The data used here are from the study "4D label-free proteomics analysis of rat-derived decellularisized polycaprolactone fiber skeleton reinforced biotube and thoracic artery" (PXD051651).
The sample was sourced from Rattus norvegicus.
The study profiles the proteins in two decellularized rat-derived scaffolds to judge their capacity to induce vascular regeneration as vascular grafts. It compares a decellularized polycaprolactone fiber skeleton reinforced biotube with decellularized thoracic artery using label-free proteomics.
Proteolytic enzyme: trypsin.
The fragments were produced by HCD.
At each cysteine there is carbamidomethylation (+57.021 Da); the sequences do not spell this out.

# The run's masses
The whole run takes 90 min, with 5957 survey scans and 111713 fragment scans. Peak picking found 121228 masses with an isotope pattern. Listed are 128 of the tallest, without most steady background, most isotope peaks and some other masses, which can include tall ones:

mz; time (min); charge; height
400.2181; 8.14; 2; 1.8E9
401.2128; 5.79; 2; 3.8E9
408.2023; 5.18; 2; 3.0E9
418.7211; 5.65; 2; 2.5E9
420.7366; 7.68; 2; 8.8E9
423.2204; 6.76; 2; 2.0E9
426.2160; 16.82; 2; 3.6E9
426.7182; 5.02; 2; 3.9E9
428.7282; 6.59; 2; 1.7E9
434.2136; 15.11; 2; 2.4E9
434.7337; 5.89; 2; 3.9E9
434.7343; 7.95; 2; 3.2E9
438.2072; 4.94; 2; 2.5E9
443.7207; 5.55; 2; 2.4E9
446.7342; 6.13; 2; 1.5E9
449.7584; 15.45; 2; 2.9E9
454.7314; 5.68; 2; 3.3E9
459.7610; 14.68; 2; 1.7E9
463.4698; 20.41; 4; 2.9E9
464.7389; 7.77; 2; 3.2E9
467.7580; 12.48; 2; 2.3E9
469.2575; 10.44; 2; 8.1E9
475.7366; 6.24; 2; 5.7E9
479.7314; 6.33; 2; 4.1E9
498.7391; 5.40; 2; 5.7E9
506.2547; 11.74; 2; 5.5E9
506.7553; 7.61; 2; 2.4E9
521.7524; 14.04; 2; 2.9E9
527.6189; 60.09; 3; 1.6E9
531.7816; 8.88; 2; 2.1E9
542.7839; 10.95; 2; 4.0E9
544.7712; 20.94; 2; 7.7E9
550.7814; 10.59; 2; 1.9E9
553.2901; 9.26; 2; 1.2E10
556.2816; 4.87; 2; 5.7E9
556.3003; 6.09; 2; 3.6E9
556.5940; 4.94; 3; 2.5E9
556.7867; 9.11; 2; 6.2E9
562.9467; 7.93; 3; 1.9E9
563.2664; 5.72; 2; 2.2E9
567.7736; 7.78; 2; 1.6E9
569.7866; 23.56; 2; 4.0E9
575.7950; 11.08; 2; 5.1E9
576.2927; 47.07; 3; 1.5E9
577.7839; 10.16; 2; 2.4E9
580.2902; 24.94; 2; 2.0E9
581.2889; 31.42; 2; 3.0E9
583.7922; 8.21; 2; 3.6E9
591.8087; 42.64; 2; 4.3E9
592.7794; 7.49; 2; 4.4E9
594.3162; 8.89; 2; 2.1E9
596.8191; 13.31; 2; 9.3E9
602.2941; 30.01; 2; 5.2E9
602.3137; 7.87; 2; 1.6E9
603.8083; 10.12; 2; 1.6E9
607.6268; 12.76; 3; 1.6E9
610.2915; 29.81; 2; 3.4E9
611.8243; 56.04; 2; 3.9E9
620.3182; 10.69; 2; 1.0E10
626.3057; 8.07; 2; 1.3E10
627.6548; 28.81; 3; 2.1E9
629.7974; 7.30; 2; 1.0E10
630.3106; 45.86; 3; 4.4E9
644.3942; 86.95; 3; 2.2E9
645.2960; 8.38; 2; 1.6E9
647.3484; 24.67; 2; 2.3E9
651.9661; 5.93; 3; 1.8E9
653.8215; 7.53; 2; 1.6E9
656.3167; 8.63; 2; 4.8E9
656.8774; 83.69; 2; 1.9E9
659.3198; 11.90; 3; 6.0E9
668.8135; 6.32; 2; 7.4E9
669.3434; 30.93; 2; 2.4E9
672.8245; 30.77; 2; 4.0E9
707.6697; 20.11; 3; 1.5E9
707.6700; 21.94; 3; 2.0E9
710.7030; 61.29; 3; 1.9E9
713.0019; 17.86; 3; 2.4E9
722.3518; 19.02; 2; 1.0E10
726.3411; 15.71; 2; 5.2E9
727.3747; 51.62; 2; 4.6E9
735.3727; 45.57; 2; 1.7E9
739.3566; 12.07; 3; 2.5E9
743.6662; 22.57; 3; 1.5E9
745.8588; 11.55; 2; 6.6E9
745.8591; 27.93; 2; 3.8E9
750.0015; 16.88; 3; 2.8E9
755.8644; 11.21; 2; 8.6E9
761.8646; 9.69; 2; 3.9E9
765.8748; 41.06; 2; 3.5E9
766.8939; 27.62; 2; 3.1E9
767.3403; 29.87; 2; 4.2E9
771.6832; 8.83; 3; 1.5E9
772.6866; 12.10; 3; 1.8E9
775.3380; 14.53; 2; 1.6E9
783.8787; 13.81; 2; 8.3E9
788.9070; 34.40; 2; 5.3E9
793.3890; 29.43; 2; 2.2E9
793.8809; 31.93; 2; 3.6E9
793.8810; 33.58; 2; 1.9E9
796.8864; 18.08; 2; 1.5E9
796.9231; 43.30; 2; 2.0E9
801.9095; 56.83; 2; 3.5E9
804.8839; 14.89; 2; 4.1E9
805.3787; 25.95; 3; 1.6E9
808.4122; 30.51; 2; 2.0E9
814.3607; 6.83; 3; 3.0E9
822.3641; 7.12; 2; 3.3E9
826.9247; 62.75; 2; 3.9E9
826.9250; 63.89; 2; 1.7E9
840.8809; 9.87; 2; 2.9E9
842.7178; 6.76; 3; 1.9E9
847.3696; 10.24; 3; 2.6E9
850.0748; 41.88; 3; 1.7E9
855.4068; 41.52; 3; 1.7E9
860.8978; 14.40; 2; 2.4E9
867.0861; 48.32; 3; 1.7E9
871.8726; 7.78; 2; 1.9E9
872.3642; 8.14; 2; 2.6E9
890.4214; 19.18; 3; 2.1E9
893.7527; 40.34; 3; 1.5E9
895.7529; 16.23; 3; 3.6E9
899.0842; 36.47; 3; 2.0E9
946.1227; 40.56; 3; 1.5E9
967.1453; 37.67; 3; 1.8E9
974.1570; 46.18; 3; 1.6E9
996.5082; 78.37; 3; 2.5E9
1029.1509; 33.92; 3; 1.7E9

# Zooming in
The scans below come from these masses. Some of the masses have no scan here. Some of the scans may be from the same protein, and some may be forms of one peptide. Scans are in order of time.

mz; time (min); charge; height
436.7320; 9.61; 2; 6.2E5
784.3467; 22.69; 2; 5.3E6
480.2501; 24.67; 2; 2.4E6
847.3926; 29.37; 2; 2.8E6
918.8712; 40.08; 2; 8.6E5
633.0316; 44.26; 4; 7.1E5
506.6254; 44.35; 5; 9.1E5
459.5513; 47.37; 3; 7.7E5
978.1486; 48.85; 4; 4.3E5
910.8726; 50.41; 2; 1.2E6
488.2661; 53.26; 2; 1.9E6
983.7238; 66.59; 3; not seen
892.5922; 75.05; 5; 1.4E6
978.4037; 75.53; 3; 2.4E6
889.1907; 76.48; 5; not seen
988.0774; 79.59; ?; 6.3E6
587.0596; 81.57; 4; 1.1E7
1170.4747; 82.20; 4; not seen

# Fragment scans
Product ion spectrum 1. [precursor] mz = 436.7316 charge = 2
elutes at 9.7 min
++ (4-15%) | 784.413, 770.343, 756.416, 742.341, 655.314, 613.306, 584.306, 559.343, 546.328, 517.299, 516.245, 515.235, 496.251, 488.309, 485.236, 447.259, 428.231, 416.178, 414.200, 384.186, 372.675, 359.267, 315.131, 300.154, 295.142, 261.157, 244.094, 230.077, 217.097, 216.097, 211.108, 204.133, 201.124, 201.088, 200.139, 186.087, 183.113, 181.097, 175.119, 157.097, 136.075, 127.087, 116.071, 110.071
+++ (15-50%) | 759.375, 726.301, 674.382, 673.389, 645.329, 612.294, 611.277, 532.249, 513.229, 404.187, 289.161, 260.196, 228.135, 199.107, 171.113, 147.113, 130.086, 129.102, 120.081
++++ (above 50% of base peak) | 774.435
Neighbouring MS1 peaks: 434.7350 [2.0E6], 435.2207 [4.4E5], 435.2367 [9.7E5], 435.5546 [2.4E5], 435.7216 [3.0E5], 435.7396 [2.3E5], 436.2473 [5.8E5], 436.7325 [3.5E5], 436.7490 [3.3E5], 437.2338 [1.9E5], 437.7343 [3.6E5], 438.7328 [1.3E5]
Fragment ions:
m/z 175.119: y1
m/z 200.139: a2
m/z 211.108: b2-NH3
m/z 228.135: b2
m/z 289.161: y2
m/z 404.187: y3
m/z 532.249: y4
m/z 584.306: b5
m/z 645.329: y5
m/z 742.341: y6-NH3
m/z 759.375: y6
Possible sequences: {"LNIQDNR": "99%"}
Protein: Fibrillin-2 (Fbn2, F1M5Q4)

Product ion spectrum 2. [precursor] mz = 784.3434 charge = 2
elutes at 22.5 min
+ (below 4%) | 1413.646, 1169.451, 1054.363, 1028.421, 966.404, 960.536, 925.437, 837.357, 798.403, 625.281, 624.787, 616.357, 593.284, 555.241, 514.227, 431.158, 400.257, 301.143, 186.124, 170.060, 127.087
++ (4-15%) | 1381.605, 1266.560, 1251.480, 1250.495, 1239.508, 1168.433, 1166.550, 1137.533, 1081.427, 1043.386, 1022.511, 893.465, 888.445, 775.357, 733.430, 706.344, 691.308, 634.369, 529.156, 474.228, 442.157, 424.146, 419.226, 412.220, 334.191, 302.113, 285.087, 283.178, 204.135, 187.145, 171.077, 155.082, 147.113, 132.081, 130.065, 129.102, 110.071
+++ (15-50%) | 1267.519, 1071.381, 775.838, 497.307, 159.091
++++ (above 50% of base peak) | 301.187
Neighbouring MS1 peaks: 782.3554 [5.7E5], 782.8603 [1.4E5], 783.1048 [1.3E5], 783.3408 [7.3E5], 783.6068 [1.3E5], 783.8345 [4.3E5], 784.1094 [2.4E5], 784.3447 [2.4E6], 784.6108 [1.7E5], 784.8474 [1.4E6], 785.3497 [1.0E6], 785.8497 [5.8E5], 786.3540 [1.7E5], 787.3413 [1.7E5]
Fragment ions:
m/z 110.071: Imm-H
m/z 127.087: PG-CO internal
m/z 129.102: y1-H2O
m/z 147.113: y1
m/z 155.082: PG internal
m/z 159.091: Imm-W
m/z 186.124: y2-H2O
m/z 204.135: y2
m/z 283.178: y3-H2O
m/z 301.187: y3
m/z 302.113: b2
m/z 400.257: y4
m/z 431.158: b3
m/z 497.307: y5
m/z 624.787: y11-H2O^2
m/z 625.281: y11-NH3^2
m/z 634.369: y6
m/z 691.308: y12^2
m/z 733.430: y7
m/z 775.838: prec-NH3^2
m/z 893.465: y8
m/z 1022.511: y9
m/z 1043.386: a8
m/z 1071.381: b8
m/z 1137.533: y10
m/z 1168.433: b9
m/z 1239.508: a10
m/z 1266.560: y11
m/z 1267.519: b10
m/z 1381.605: y12
Possible sequences: {"WDEDECVHPVPGK": "99%"}
Protein: Fibrillin-2 (Fbn2, F1M5Q4)

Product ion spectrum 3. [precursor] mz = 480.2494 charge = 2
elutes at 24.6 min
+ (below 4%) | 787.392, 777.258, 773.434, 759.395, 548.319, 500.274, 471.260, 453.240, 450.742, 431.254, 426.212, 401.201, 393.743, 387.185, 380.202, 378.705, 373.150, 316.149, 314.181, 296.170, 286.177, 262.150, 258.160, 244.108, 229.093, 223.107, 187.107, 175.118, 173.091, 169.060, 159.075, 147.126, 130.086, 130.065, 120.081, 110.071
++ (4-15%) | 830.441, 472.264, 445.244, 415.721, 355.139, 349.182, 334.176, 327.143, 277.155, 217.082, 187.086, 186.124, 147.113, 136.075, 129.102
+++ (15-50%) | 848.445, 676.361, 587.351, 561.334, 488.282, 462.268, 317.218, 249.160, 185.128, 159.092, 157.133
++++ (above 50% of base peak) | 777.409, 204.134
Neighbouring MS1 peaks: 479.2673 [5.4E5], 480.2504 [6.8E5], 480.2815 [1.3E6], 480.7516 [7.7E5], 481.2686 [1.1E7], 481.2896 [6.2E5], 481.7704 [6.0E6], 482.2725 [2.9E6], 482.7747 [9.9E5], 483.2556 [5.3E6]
Fragment ions:
m/z 129.102: y1-H2O
m/z 130.086: y1-NH3
m/z 147.113: y1
m/z 159.075: a2
m/z 159.092: Imm-W
m/z 169.060: b2-H2O
m/z 229.093: GNG internal
m/z 317.218: y3
m/z 355.139: b3-H2O
m/z 373.150: b3
m/z 378.705: y7-NH3^2
m/z 471.260: y5-NH3
m/z 488.282: y5
m/z 587.351: y6
m/z 773.434: y7
Possible sequences: {"EGWVGNGIK": "85%", "EGWVGNIGK": "15%"}
Protein: Fibrillin-2 (Fbn2, F1M5Q4)

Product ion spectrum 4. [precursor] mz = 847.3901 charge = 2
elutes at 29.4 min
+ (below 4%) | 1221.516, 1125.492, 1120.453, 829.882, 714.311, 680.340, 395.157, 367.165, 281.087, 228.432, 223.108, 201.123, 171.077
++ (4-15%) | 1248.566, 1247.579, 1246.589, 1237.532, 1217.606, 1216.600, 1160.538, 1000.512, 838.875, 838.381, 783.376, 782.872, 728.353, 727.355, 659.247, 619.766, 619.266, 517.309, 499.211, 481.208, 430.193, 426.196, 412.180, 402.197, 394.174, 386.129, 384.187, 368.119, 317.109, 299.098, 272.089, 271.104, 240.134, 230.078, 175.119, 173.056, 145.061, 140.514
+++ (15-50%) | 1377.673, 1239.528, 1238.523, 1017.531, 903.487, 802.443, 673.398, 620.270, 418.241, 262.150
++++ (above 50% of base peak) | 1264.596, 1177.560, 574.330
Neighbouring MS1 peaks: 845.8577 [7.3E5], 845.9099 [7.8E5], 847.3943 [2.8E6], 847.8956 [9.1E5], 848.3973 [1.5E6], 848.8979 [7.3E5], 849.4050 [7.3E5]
Fragment ions:
m/z 145.061: a2
m/z 173.056: b2
m/z 175.119: y1
m/z 201.123: SL internal
m/z 230.078: b3
m/z 262.150: y2
m/z 299.098: b4-H2O
m/z 317.109: b4
m/z 402.197: a5
m/z 412.180: b5-H2O
m/z 418.241: y4
m/z 430.193: b5
m/z 499.211: b6-H2O
m/z 517.309: y5
m/z 574.330: y6
m/z 659.247: b7-H2O
m/z 673.398: y7
m/z 680.340: y13-H2O^2
m/z 802.443: y8
m/z 838.381: prec-H2O^2
m/z 838.875: prec-NH3^2
m/z 903.487: y9
m/z 1000.512: y10-NH3
m/z 1017.531: y10
m/z 1120.453: b11
m/z 1160.538: y11-NH3
m/z 1177.560: y11
m/z 1246.589: y12-H2O
m/z 1264.596: y12
m/z 1377.673: y13
Possible sequences: {"GDGSLSCNTEVGVGVSR": "99%"}
Protein: Fibrillin-2 (Fbn2, F1M5Q4)

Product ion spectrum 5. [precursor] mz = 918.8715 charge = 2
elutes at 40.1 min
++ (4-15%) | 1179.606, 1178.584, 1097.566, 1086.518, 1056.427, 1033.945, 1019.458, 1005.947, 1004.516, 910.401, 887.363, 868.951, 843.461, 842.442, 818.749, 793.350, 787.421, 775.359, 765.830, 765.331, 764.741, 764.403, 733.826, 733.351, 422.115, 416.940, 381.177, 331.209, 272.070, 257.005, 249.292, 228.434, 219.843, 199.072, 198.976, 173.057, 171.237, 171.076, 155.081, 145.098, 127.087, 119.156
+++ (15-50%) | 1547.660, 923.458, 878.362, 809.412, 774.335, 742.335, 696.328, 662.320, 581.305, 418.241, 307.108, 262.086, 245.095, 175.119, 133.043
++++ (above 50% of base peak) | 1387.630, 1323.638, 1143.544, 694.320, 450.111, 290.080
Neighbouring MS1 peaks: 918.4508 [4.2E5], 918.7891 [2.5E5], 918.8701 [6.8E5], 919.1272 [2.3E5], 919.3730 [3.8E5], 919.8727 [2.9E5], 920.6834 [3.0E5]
Fragment ions:
m/z 133.043: a1
m/z 175.119: y1
m/z 245.095: PM(+15.99) internal
m/z 262.086: a2
m/z 272.070: b2-H2O
m/z 290.080: b2
m/z 331.209: y3
m/z 418.241: y4
m/z 422.115: a3
m/z 450.111: b3
m/z 581.305: y5
m/z 662.320: y12-CH4SO^2
m/z 694.320: y12^2
m/z 696.328: y6
m/z 742.335: y13-CH4SO^2
m/z 765.331: y13-H2O^2
m/z 765.830: y13-H2O^2+i
m/z 774.335: y13^2
m/z 809.412: y7
m/z 923.458: y8
m/z 1086.518: y9
m/z 1143.544: y10
m/z 1323.638: y12-CH4SO
m/z 1387.630: y12
m/z 1547.660: y13
Possible sequences: {"CECPM(+15.99)GYNLDYSGVR": "99%"}
Protein: Fibrillin-2 (Fbn2, F1M5Q4)

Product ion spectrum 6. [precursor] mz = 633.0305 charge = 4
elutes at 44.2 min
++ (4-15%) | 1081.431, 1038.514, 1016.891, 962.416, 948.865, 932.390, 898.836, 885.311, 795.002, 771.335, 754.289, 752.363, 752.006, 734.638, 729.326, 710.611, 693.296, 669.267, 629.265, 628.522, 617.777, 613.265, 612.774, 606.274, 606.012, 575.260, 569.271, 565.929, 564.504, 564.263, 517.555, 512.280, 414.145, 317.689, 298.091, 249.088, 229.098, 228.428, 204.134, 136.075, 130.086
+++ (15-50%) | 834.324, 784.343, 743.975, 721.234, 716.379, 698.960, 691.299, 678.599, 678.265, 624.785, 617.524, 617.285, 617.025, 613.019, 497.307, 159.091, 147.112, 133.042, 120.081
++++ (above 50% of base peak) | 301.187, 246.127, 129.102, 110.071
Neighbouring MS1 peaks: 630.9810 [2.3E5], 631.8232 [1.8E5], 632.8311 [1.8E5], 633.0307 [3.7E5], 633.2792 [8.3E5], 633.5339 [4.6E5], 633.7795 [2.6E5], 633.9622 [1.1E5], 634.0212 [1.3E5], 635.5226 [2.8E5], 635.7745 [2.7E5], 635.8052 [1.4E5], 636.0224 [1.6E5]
Relative to scan 2, the neutral mass is about 961.42 Da heavier. The peaks in common include scan 2's y1, y2, y3, y5 and y12^2.
Fragment ions:
m/z 110.071: Imm-H
m/z 120.081: Imm-F
m/z 129.102: y1-H2O
m/z 130.086: y1-NH3
m/z 133.042: Imm-C(cam)
m/z 147.112: y1
m/z 159.091: Imm-W
m/z 204.134: y2
m/z 249.088: a2
m/z 301.187: y3
m/z 317.689: y6^2
m/z 414.145: b3
m/z 497.307: y5
m/z 565.929: y14^3
m/z 569.271: y10^2
m/z 617.025: prec-CH4SO^4
m/z 624.785: y11-H2O^2
m/z 628.522: prec-H2O^4
m/z 678.265: b15^3
m/z 678.599: b15^3+i
m/z 691.299: y12^2
m/z 710.611: b16^3
m/z 721.234: b5
m/z 754.289: b11^2
m/z 784.343: y13^2
m/z 795.002: b19^3
m/z 834.324: b6
m/z 898.836: b13^2
m/z 962.416: b7
m/z 1016.891: b15^2
Possible sequences: {"M(+15.99)EHCFLKWDEDECVHPVPGK": "99%"}
Protein: Fibrillin-2 (Fbn2, F1M5Q4)

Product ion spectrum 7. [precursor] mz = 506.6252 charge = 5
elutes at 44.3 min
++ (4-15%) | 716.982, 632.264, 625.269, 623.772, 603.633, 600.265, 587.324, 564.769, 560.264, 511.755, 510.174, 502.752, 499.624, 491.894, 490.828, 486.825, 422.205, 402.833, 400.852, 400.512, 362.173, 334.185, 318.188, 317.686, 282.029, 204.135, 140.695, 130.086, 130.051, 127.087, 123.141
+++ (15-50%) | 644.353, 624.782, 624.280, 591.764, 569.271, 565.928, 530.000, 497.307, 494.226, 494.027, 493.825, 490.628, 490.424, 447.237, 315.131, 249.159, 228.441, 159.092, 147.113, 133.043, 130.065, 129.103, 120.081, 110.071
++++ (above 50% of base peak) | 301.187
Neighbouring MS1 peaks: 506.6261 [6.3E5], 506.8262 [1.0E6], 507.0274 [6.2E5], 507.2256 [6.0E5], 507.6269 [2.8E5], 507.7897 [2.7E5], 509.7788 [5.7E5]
Same neutral mass as scan 6, at another charge and at about the same time. Recurring here: scan 6's y1, y2, y3, y5, y6^2, y10^2 and y14^3.
Fragment ions:
m/z 110.071: Imm-H
m/z 120.081: Imm-F
m/z 129.103: y1-H2O
m/z 130.086: y1-NH3
m/z 133.043: Imm-C(cam)
m/z 147.113: y1
m/z 159.092: Imm-W
m/z 204.135: y2
m/z 249.159: y5^2
m/z 301.187: y3
m/z 317.686: y6^2
m/z 334.185: VHP internal
m/z 447.237: y8^2
m/z 493.825: prec-CH4SO^5
m/z 494.027: prec-CH4SO^5+i
m/z 494.226: prec-CH4SO^5+2i
m/z 497.307: y5
m/z 502.752: y9-H2O^2
m/z 510.174: b4-CH4SO
m/z 511.755: y9^2
m/z 560.264: y10-H2O^2
m/z 565.928: y14^3
m/z 569.271: y10^2
m/z 603.633: y15^3
m/z 624.782: y11-H2O^2
m/z 625.269: y11-NH3^2
m/z 632.264: b9^2
Possible sequences: {"M(+15.99)EHCFLKWDEDECVHPVPGK": "98%"}
Protein: Fibrillin-2 (Fbn2, F1M5Q4)

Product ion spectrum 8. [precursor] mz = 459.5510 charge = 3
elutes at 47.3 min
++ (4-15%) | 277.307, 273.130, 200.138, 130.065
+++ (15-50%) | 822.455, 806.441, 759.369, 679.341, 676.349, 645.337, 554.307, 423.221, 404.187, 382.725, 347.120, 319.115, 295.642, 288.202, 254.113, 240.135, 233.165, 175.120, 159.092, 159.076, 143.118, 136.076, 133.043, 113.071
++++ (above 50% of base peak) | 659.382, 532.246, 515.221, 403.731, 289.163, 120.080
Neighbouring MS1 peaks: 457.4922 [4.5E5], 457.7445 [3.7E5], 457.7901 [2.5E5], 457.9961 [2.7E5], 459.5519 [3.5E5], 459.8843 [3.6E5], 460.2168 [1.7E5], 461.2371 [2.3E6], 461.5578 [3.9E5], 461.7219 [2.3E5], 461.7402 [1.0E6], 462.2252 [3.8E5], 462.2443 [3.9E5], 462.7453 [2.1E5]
Compared with scan 1, the neutral mass is about 504.18 Da heavier. The peaks in common include that scan's y1, y2, y3, y4, y5 and y6.
Fragment ions:
m/z 133.043: Imm-C(cam)
m/z 159.076: b2
m/z 159.092: Imm-W
m/z 175.120: y1
m/z 289.163: y2
m/z 404.187: y3
m/z 515.221: y4-NH3
m/z 532.246: y4
m/z 645.337: y5
m/z 759.369: y6
Possible sequences: {"GTCWLNIQDNR": "99%"}
Protein: Fibrillin-2 (Fbn2, F1M5Q4)

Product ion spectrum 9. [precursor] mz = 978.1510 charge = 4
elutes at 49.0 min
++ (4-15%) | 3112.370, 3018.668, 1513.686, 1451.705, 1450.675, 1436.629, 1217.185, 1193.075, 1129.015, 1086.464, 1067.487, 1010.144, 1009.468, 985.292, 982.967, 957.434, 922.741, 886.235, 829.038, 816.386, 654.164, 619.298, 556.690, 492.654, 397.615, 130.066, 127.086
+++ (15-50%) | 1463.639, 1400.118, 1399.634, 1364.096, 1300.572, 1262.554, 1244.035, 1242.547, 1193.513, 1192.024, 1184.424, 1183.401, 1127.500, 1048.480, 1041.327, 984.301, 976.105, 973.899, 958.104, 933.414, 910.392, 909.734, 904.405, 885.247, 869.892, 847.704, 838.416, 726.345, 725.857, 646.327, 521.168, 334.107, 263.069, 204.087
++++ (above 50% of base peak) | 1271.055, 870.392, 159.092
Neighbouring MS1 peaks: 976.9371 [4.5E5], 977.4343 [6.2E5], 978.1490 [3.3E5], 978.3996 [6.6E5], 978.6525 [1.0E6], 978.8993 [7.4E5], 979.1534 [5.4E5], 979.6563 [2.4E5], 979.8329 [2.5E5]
Fragment ions:
m/z 159.092: Imm-W
m/z 263.069: b2
m/z 334.107: b3
m/z 646.327: y5
m/z 654.164: b5
m/z 725.857: y12^2
m/z 838.416: y14^2
m/z 847.704: y21^3
m/z 885.247: b7
m/z 909.734: y22^3
m/z 933.414: y23^3
m/z 973.899: prec-NH3^4
m/z 976.105: y25^3
m/z 982.967: y16^2
m/z 984.301: b8
m/z 1041.327: b9
m/z 1067.487: y8
m/z 1127.500: y18^2
m/z 1183.401: b11
m/z 1192.024: y19^2
m/z 1242.547: y20^2
m/z 1262.554: y21-NH3^2
m/z 1271.055: y21^2
m/z 1364.096: y22^2
m/z 1399.634: y23^2
m/z 1450.675: y12
m/z 1463.639: y25^2
Possible sequences: {"M(+15.99)DACCCAVGAAWGTECEECPKPGTKEYETLCPR": "99%"}
Protein: Fibrillin-2 (Fbn2, F1M5Q4)

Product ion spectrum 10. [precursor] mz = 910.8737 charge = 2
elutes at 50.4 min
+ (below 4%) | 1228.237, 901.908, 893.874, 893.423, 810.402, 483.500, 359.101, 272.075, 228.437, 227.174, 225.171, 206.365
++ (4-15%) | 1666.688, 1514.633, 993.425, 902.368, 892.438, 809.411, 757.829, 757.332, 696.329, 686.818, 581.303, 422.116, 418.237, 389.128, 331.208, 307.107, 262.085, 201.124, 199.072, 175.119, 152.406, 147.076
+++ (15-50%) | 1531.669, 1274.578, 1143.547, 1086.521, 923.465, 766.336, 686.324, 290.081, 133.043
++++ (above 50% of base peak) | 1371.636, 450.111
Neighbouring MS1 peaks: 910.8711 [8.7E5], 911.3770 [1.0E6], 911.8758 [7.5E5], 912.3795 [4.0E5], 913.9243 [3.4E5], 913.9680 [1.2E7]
Compared with scan 5, this peptide measures about 16.00 Da lighter. Recurring here: that scan's y3, y4, y5, y6, y7, y8, y9 and y10. Shifted by that mass, divided by the ion's charge: scan 5's y12 to 1371.636, y12^2 to 686.324, y13 to 1531.669, y13^2 to 766.336.
Fragment ions:
m/z 133.043: a1
m/z 175.119: y1
m/z 262.085: a2
m/z 290.081: b2
m/z 331.208: y3
m/z 389.128: CPM internal
m/z 418.237: y4
m/z 422.116: a3
m/z 450.111: b3
m/z 581.303: y5
m/z 686.324: y12^2
m/z 696.329: y6
m/z 757.332: y13-H2O^2
m/z 757.829: y13-NH3^2
m/z 766.336: y13^2
m/z 809.411: y7
m/z 902.368: prec-NH3^2
m/z 923.465: y8
m/z 1086.521: y9
m/z 1143.547: y10
m/z 1274.578: y11
m/z 1371.636: y12
m/z 1514.633: y13-NH3
m/z 1531.669: y13
Possible sequences: {"CECPMGYNLDYSGVR": "99%"}
Protein: Fibrillin-2 (Fbn2, F1M5Q4)

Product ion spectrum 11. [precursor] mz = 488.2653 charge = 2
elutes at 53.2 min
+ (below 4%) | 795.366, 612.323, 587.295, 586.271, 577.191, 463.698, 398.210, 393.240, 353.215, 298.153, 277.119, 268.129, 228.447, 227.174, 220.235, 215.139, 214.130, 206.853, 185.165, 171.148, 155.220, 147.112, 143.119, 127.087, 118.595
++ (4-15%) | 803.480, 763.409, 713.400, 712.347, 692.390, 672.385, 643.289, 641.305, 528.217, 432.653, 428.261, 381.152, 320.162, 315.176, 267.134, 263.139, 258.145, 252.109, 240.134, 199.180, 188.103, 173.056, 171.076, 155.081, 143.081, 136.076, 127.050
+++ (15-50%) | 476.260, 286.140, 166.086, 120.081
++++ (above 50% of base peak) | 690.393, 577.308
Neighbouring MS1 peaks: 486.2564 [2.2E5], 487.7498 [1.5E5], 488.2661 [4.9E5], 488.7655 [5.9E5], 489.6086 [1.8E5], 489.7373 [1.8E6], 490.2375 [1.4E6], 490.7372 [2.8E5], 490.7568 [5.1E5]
Fragment ions:
m/z 120.081: Imm-F
m/z 166.086: y1
m/z 173.056: b2
m/z 199.180: IL-CO internal
m/z 214.130: GR internal
m/z 215.139: LT internal
m/z 227.174: IL internal
m/z 258.145: a3
m/z 263.139: y2
m/z 268.129: b3-H2O
m/z 286.140: b3
m/z 315.176: TGR internal
m/z 393.240: y7-H2O^2
m/z 428.261: LTGR internal
m/z 476.260: y4
m/z 577.308: y5
m/z 672.385: y6-H2O
m/z 690.393: y6
m/z 713.400: b7
m/z 803.480: y7
Possible sequences: {"GDILTGRPF": "99%"}
Protein: Fibrillin-2 (Fbn2, F1M5Q4)

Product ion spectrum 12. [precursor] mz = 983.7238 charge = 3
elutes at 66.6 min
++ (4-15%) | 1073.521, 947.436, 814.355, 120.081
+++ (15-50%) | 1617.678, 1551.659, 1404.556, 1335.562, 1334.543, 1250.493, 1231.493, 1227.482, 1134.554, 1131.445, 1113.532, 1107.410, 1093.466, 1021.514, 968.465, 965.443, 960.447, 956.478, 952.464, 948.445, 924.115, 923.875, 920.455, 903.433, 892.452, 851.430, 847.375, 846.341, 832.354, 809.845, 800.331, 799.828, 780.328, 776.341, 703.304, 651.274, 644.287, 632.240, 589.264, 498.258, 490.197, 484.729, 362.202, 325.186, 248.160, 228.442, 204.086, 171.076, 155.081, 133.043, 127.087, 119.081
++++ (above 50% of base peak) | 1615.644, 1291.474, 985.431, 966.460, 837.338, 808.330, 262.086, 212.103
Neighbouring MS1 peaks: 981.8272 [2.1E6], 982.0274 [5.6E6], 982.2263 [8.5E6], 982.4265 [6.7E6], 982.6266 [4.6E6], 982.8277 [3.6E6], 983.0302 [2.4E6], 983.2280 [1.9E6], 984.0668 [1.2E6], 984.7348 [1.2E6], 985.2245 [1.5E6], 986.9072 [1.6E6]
Fragment ions:
m/z 120.081: Imm-F
m/z 133.043: Imm-C(cam)
m/z 212.103: NP internal
m/z 248.160: y2
m/z 262.086: b2
m/z 325.186: LNP internal
m/z 362.202: y3
m/z 490.197: b4
m/z 589.264: b5
m/z 651.274: y5
m/z 703.304: b6
m/z 780.328: y6
m/z 799.828: y13-NH3^2
m/z 800.331: y13-NH3^2+i
m/z 808.330: y13^2
m/z 832.354: b7
m/z 837.338: y7
m/z 1107.410: b9
m/z 1131.445: y9
m/z 1227.482: y10-CH4SO
m/z 1291.474: y10
m/z 1334.543: b11
m/z 1335.562: y22-H2O^2
m/z 1404.556: y11
m/z 1551.659: y13-CH4SO
m/z 1615.644: y13
Possible sequences: {"TCIDVNECDLNPNICM(+15.99)FGECENTK": "90%"}
Protein: Fibrillin-2 (Fbn2, F1M5Q4)

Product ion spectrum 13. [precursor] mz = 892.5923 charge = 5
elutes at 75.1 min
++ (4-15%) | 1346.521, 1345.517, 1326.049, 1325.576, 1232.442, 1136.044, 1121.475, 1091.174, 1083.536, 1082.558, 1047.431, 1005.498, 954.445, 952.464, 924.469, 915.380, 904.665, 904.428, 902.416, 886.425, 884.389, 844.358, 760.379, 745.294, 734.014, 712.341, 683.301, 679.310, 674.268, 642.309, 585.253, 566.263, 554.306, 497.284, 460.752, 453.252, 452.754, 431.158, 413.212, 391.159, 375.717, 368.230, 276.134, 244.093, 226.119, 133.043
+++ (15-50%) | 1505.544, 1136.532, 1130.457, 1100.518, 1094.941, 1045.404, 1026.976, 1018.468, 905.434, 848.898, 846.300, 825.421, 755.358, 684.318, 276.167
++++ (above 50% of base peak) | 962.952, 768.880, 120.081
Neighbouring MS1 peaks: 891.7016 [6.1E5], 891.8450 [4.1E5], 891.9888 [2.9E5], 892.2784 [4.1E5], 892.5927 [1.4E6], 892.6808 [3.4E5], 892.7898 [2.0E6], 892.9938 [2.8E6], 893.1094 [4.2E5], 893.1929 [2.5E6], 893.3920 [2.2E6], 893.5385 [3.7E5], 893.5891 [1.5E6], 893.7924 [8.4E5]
Fragment ions:
m/z 120.081: Imm-F
m/z 133.043: Imm-C(cam)
m/z 244.093: QD internal
m/z 276.134: FQ internal
m/z 276.167: y2
m/z 391.159: FQD internal
m/z 413.212: y7^2
m/z 431.158: b4
m/z 566.263: y15^3
m/z 585.253: PKDDE internal
m/z 642.309: y17^3
m/z 674.268: b6
m/z 684.318: PKDDEV internal
m/z 734.014: y19^3
m/z 760.379: y14-NH3^2
m/z 768.880: y14^2
m/z 825.421: y7
m/z 846.300: b8
m/z 848.898: y15^2
m/z 905.434: y16^2
m/z 954.445: y17-NH3^2
m/z 962.952: y17^2
m/z 1018.468: y18-NH3^2
m/z 1026.976: y18^2
m/z 1045.404: b18^2
m/z 1082.558: y10
m/z 1094.941: b19^2
m/z 1100.518: y19^2
m/z 1130.457: b20^2
m/z 1136.044: y20^2
m/z 1232.442: b11
m/z 1345.517: b12
m/z 1346.521: b12+i
m/z 1505.544: b13
Possible sequences: {"M(+15.99)PGEGWGDPCELCPKDDEVAFQDLCPYGHGTVPSLHDTR": "90%"}
Protein: Fibrillin-2 (Fbn2, F1M5Q4)

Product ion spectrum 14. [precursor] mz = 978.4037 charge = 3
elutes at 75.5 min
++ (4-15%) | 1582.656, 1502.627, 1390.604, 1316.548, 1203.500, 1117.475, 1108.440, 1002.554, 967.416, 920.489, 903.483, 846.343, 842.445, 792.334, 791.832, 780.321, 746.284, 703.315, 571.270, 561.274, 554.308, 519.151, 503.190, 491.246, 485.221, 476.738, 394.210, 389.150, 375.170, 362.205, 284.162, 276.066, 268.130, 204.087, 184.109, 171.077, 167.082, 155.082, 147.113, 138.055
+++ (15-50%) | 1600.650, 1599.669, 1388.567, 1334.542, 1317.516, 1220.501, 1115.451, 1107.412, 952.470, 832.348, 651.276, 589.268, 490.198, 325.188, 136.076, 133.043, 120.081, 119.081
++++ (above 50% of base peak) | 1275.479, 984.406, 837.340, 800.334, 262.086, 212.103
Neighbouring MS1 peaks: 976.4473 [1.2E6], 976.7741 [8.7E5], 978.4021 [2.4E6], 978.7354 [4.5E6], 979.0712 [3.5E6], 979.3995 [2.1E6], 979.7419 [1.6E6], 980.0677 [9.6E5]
Against scan 12, the neutral mass is about 15.96 Da lighter. The peaks in common include that scan's b6, b7, b9, b11, y3, y5, y6 and y7. Moved by the same mass, divided by the ion's charge: scan 12's y11 to 1388.567, y13 to 1599.669, y13^2 to 800.334.
Fragment ions:
m/z 120.081: Imm-F
m/z 133.043: Imm-C(cam)
m/z 147.113: y1
m/z 184.109: NP-CO internal
m/z 212.103: NP internal
m/z 262.086: b2
m/z 276.066: CD internal
m/z 325.188: LNP internal
m/z 362.205: y3
m/z 375.170: b3
m/z 389.150: CID internal
m/z 485.221: PNIC internal
m/z 490.198: b4
m/z 491.246: y4
m/z 503.190: VNEC internal
m/z 519.151: NECD internal
m/z 561.274: a5
m/z 589.268: b5
m/z 651.276: y5
m/z 703.315: b6
m/z 780.321: y6
m/z 791.832: y13-NH3^2
m/z 792.334: y13-NH3^2+i
m/z 800.334: y13^2
m/z 832.348: b7
m/z 837.340: y7
m/z 984.406: y8
m/z 1107.412: b9
m/z 1115.451: y9
m/z 1220.501: b10
m/z 1275.479: y10
m/z 1317.516: b11-NH3
m/z 1334.542: b11
m/z 1388.567: y11
m/z 1502.627: y12
m/z 1582.656: y13-NH3
m/z 1599.669: y13
Possible sequences: {"TCIDVNECDLNPNICMFGECENTK": "99%"}
Protein: Fibrillin-2 (Fbn2, F1M5Q4)

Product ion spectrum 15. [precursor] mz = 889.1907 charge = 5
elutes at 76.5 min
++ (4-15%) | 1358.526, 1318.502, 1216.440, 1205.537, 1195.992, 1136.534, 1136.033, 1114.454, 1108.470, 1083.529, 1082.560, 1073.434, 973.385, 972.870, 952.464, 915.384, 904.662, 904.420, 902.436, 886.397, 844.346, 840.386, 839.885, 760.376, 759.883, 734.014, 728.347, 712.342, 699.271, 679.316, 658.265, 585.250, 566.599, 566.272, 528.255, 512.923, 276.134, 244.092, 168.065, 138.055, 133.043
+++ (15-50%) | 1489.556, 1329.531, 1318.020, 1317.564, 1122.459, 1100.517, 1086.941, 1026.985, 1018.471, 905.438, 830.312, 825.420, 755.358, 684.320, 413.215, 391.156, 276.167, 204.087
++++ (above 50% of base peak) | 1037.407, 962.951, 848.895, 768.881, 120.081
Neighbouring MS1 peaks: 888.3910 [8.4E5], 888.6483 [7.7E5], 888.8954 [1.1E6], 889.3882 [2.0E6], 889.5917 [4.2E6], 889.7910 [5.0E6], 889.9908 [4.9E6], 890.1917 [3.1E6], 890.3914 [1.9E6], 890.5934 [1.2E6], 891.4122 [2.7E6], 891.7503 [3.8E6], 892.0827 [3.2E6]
Fragment ions: -
Possible sequences: unknown

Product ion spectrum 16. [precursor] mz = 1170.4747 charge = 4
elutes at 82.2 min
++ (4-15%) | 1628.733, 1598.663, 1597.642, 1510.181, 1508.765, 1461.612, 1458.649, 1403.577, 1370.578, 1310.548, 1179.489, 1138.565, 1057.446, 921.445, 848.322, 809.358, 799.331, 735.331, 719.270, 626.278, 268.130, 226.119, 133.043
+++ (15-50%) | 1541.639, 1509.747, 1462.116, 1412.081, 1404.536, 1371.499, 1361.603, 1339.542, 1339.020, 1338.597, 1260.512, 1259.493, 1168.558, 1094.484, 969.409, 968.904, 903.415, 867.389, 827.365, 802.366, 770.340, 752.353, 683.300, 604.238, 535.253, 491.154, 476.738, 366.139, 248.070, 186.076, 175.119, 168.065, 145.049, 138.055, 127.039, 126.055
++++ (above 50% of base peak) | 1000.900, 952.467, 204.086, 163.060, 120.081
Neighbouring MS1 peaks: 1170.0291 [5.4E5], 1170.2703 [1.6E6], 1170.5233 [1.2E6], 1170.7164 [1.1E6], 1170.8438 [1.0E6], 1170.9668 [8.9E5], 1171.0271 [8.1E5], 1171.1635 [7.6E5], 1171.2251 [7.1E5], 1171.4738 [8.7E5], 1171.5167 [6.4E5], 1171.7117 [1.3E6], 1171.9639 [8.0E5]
Fragment ions: -
Possible sequences: no reliable match

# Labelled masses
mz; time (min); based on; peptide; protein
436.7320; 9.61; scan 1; LNIQDNR; Fbn2
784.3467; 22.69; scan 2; WDEDECVHPVPGK; Fbn2
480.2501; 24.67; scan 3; EGWVGNGIK; Fbn2
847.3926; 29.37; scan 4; GDGSLSCNTEVGVGVSR; Fbn2
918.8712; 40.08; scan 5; CECPM(+15.99)GYNLDYSGVR; Fbn2
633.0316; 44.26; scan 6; M(+15.99)EHCFLKWDEDECVHPVPGK; Fbn2
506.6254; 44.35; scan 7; M(+15.99)EHCFLKWDEDECVHPVPGK; Fbn2
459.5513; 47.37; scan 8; GTCWLNIQDNR; Fbn2
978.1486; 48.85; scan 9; M(+15.99)DACCCAVGAAWGTECEECPKPGTKEYETLCPR; Fbn2
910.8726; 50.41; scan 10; CECPMGYNLDYSGVR; Fbn2
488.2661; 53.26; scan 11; GDILTGRPF; Fbn2
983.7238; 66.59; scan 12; TCIDVNECDLNPNICM(+15.99)FGECENTK; Fbn2
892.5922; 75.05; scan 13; M(+15.99)PGEGWGDPCELCPKDDEVAFQDLCPYGHGTVPSLHDTR; Fbn2
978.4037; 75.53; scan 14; TCIDVNECDLNPNICMFGECENTK; Fbn2
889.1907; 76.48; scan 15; unlabelled; -
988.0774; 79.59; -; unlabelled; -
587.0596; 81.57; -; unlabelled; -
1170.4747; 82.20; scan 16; unlabelled; -

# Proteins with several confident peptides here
- Scans 1, 2, 3, 4, 5, 6, 7, 8, 9, 10, 11, 12, 13 and 14: 11 peptides of Fibrillin-2 (Fbn2, F1M5Q4). These scans cover residues 889-899, 993-1012, 1015-1047, 1055-1063, 1315-1338, 1390-1398, 1580-1596, 2124-2162 and 2189-2203 of its 2907 residues.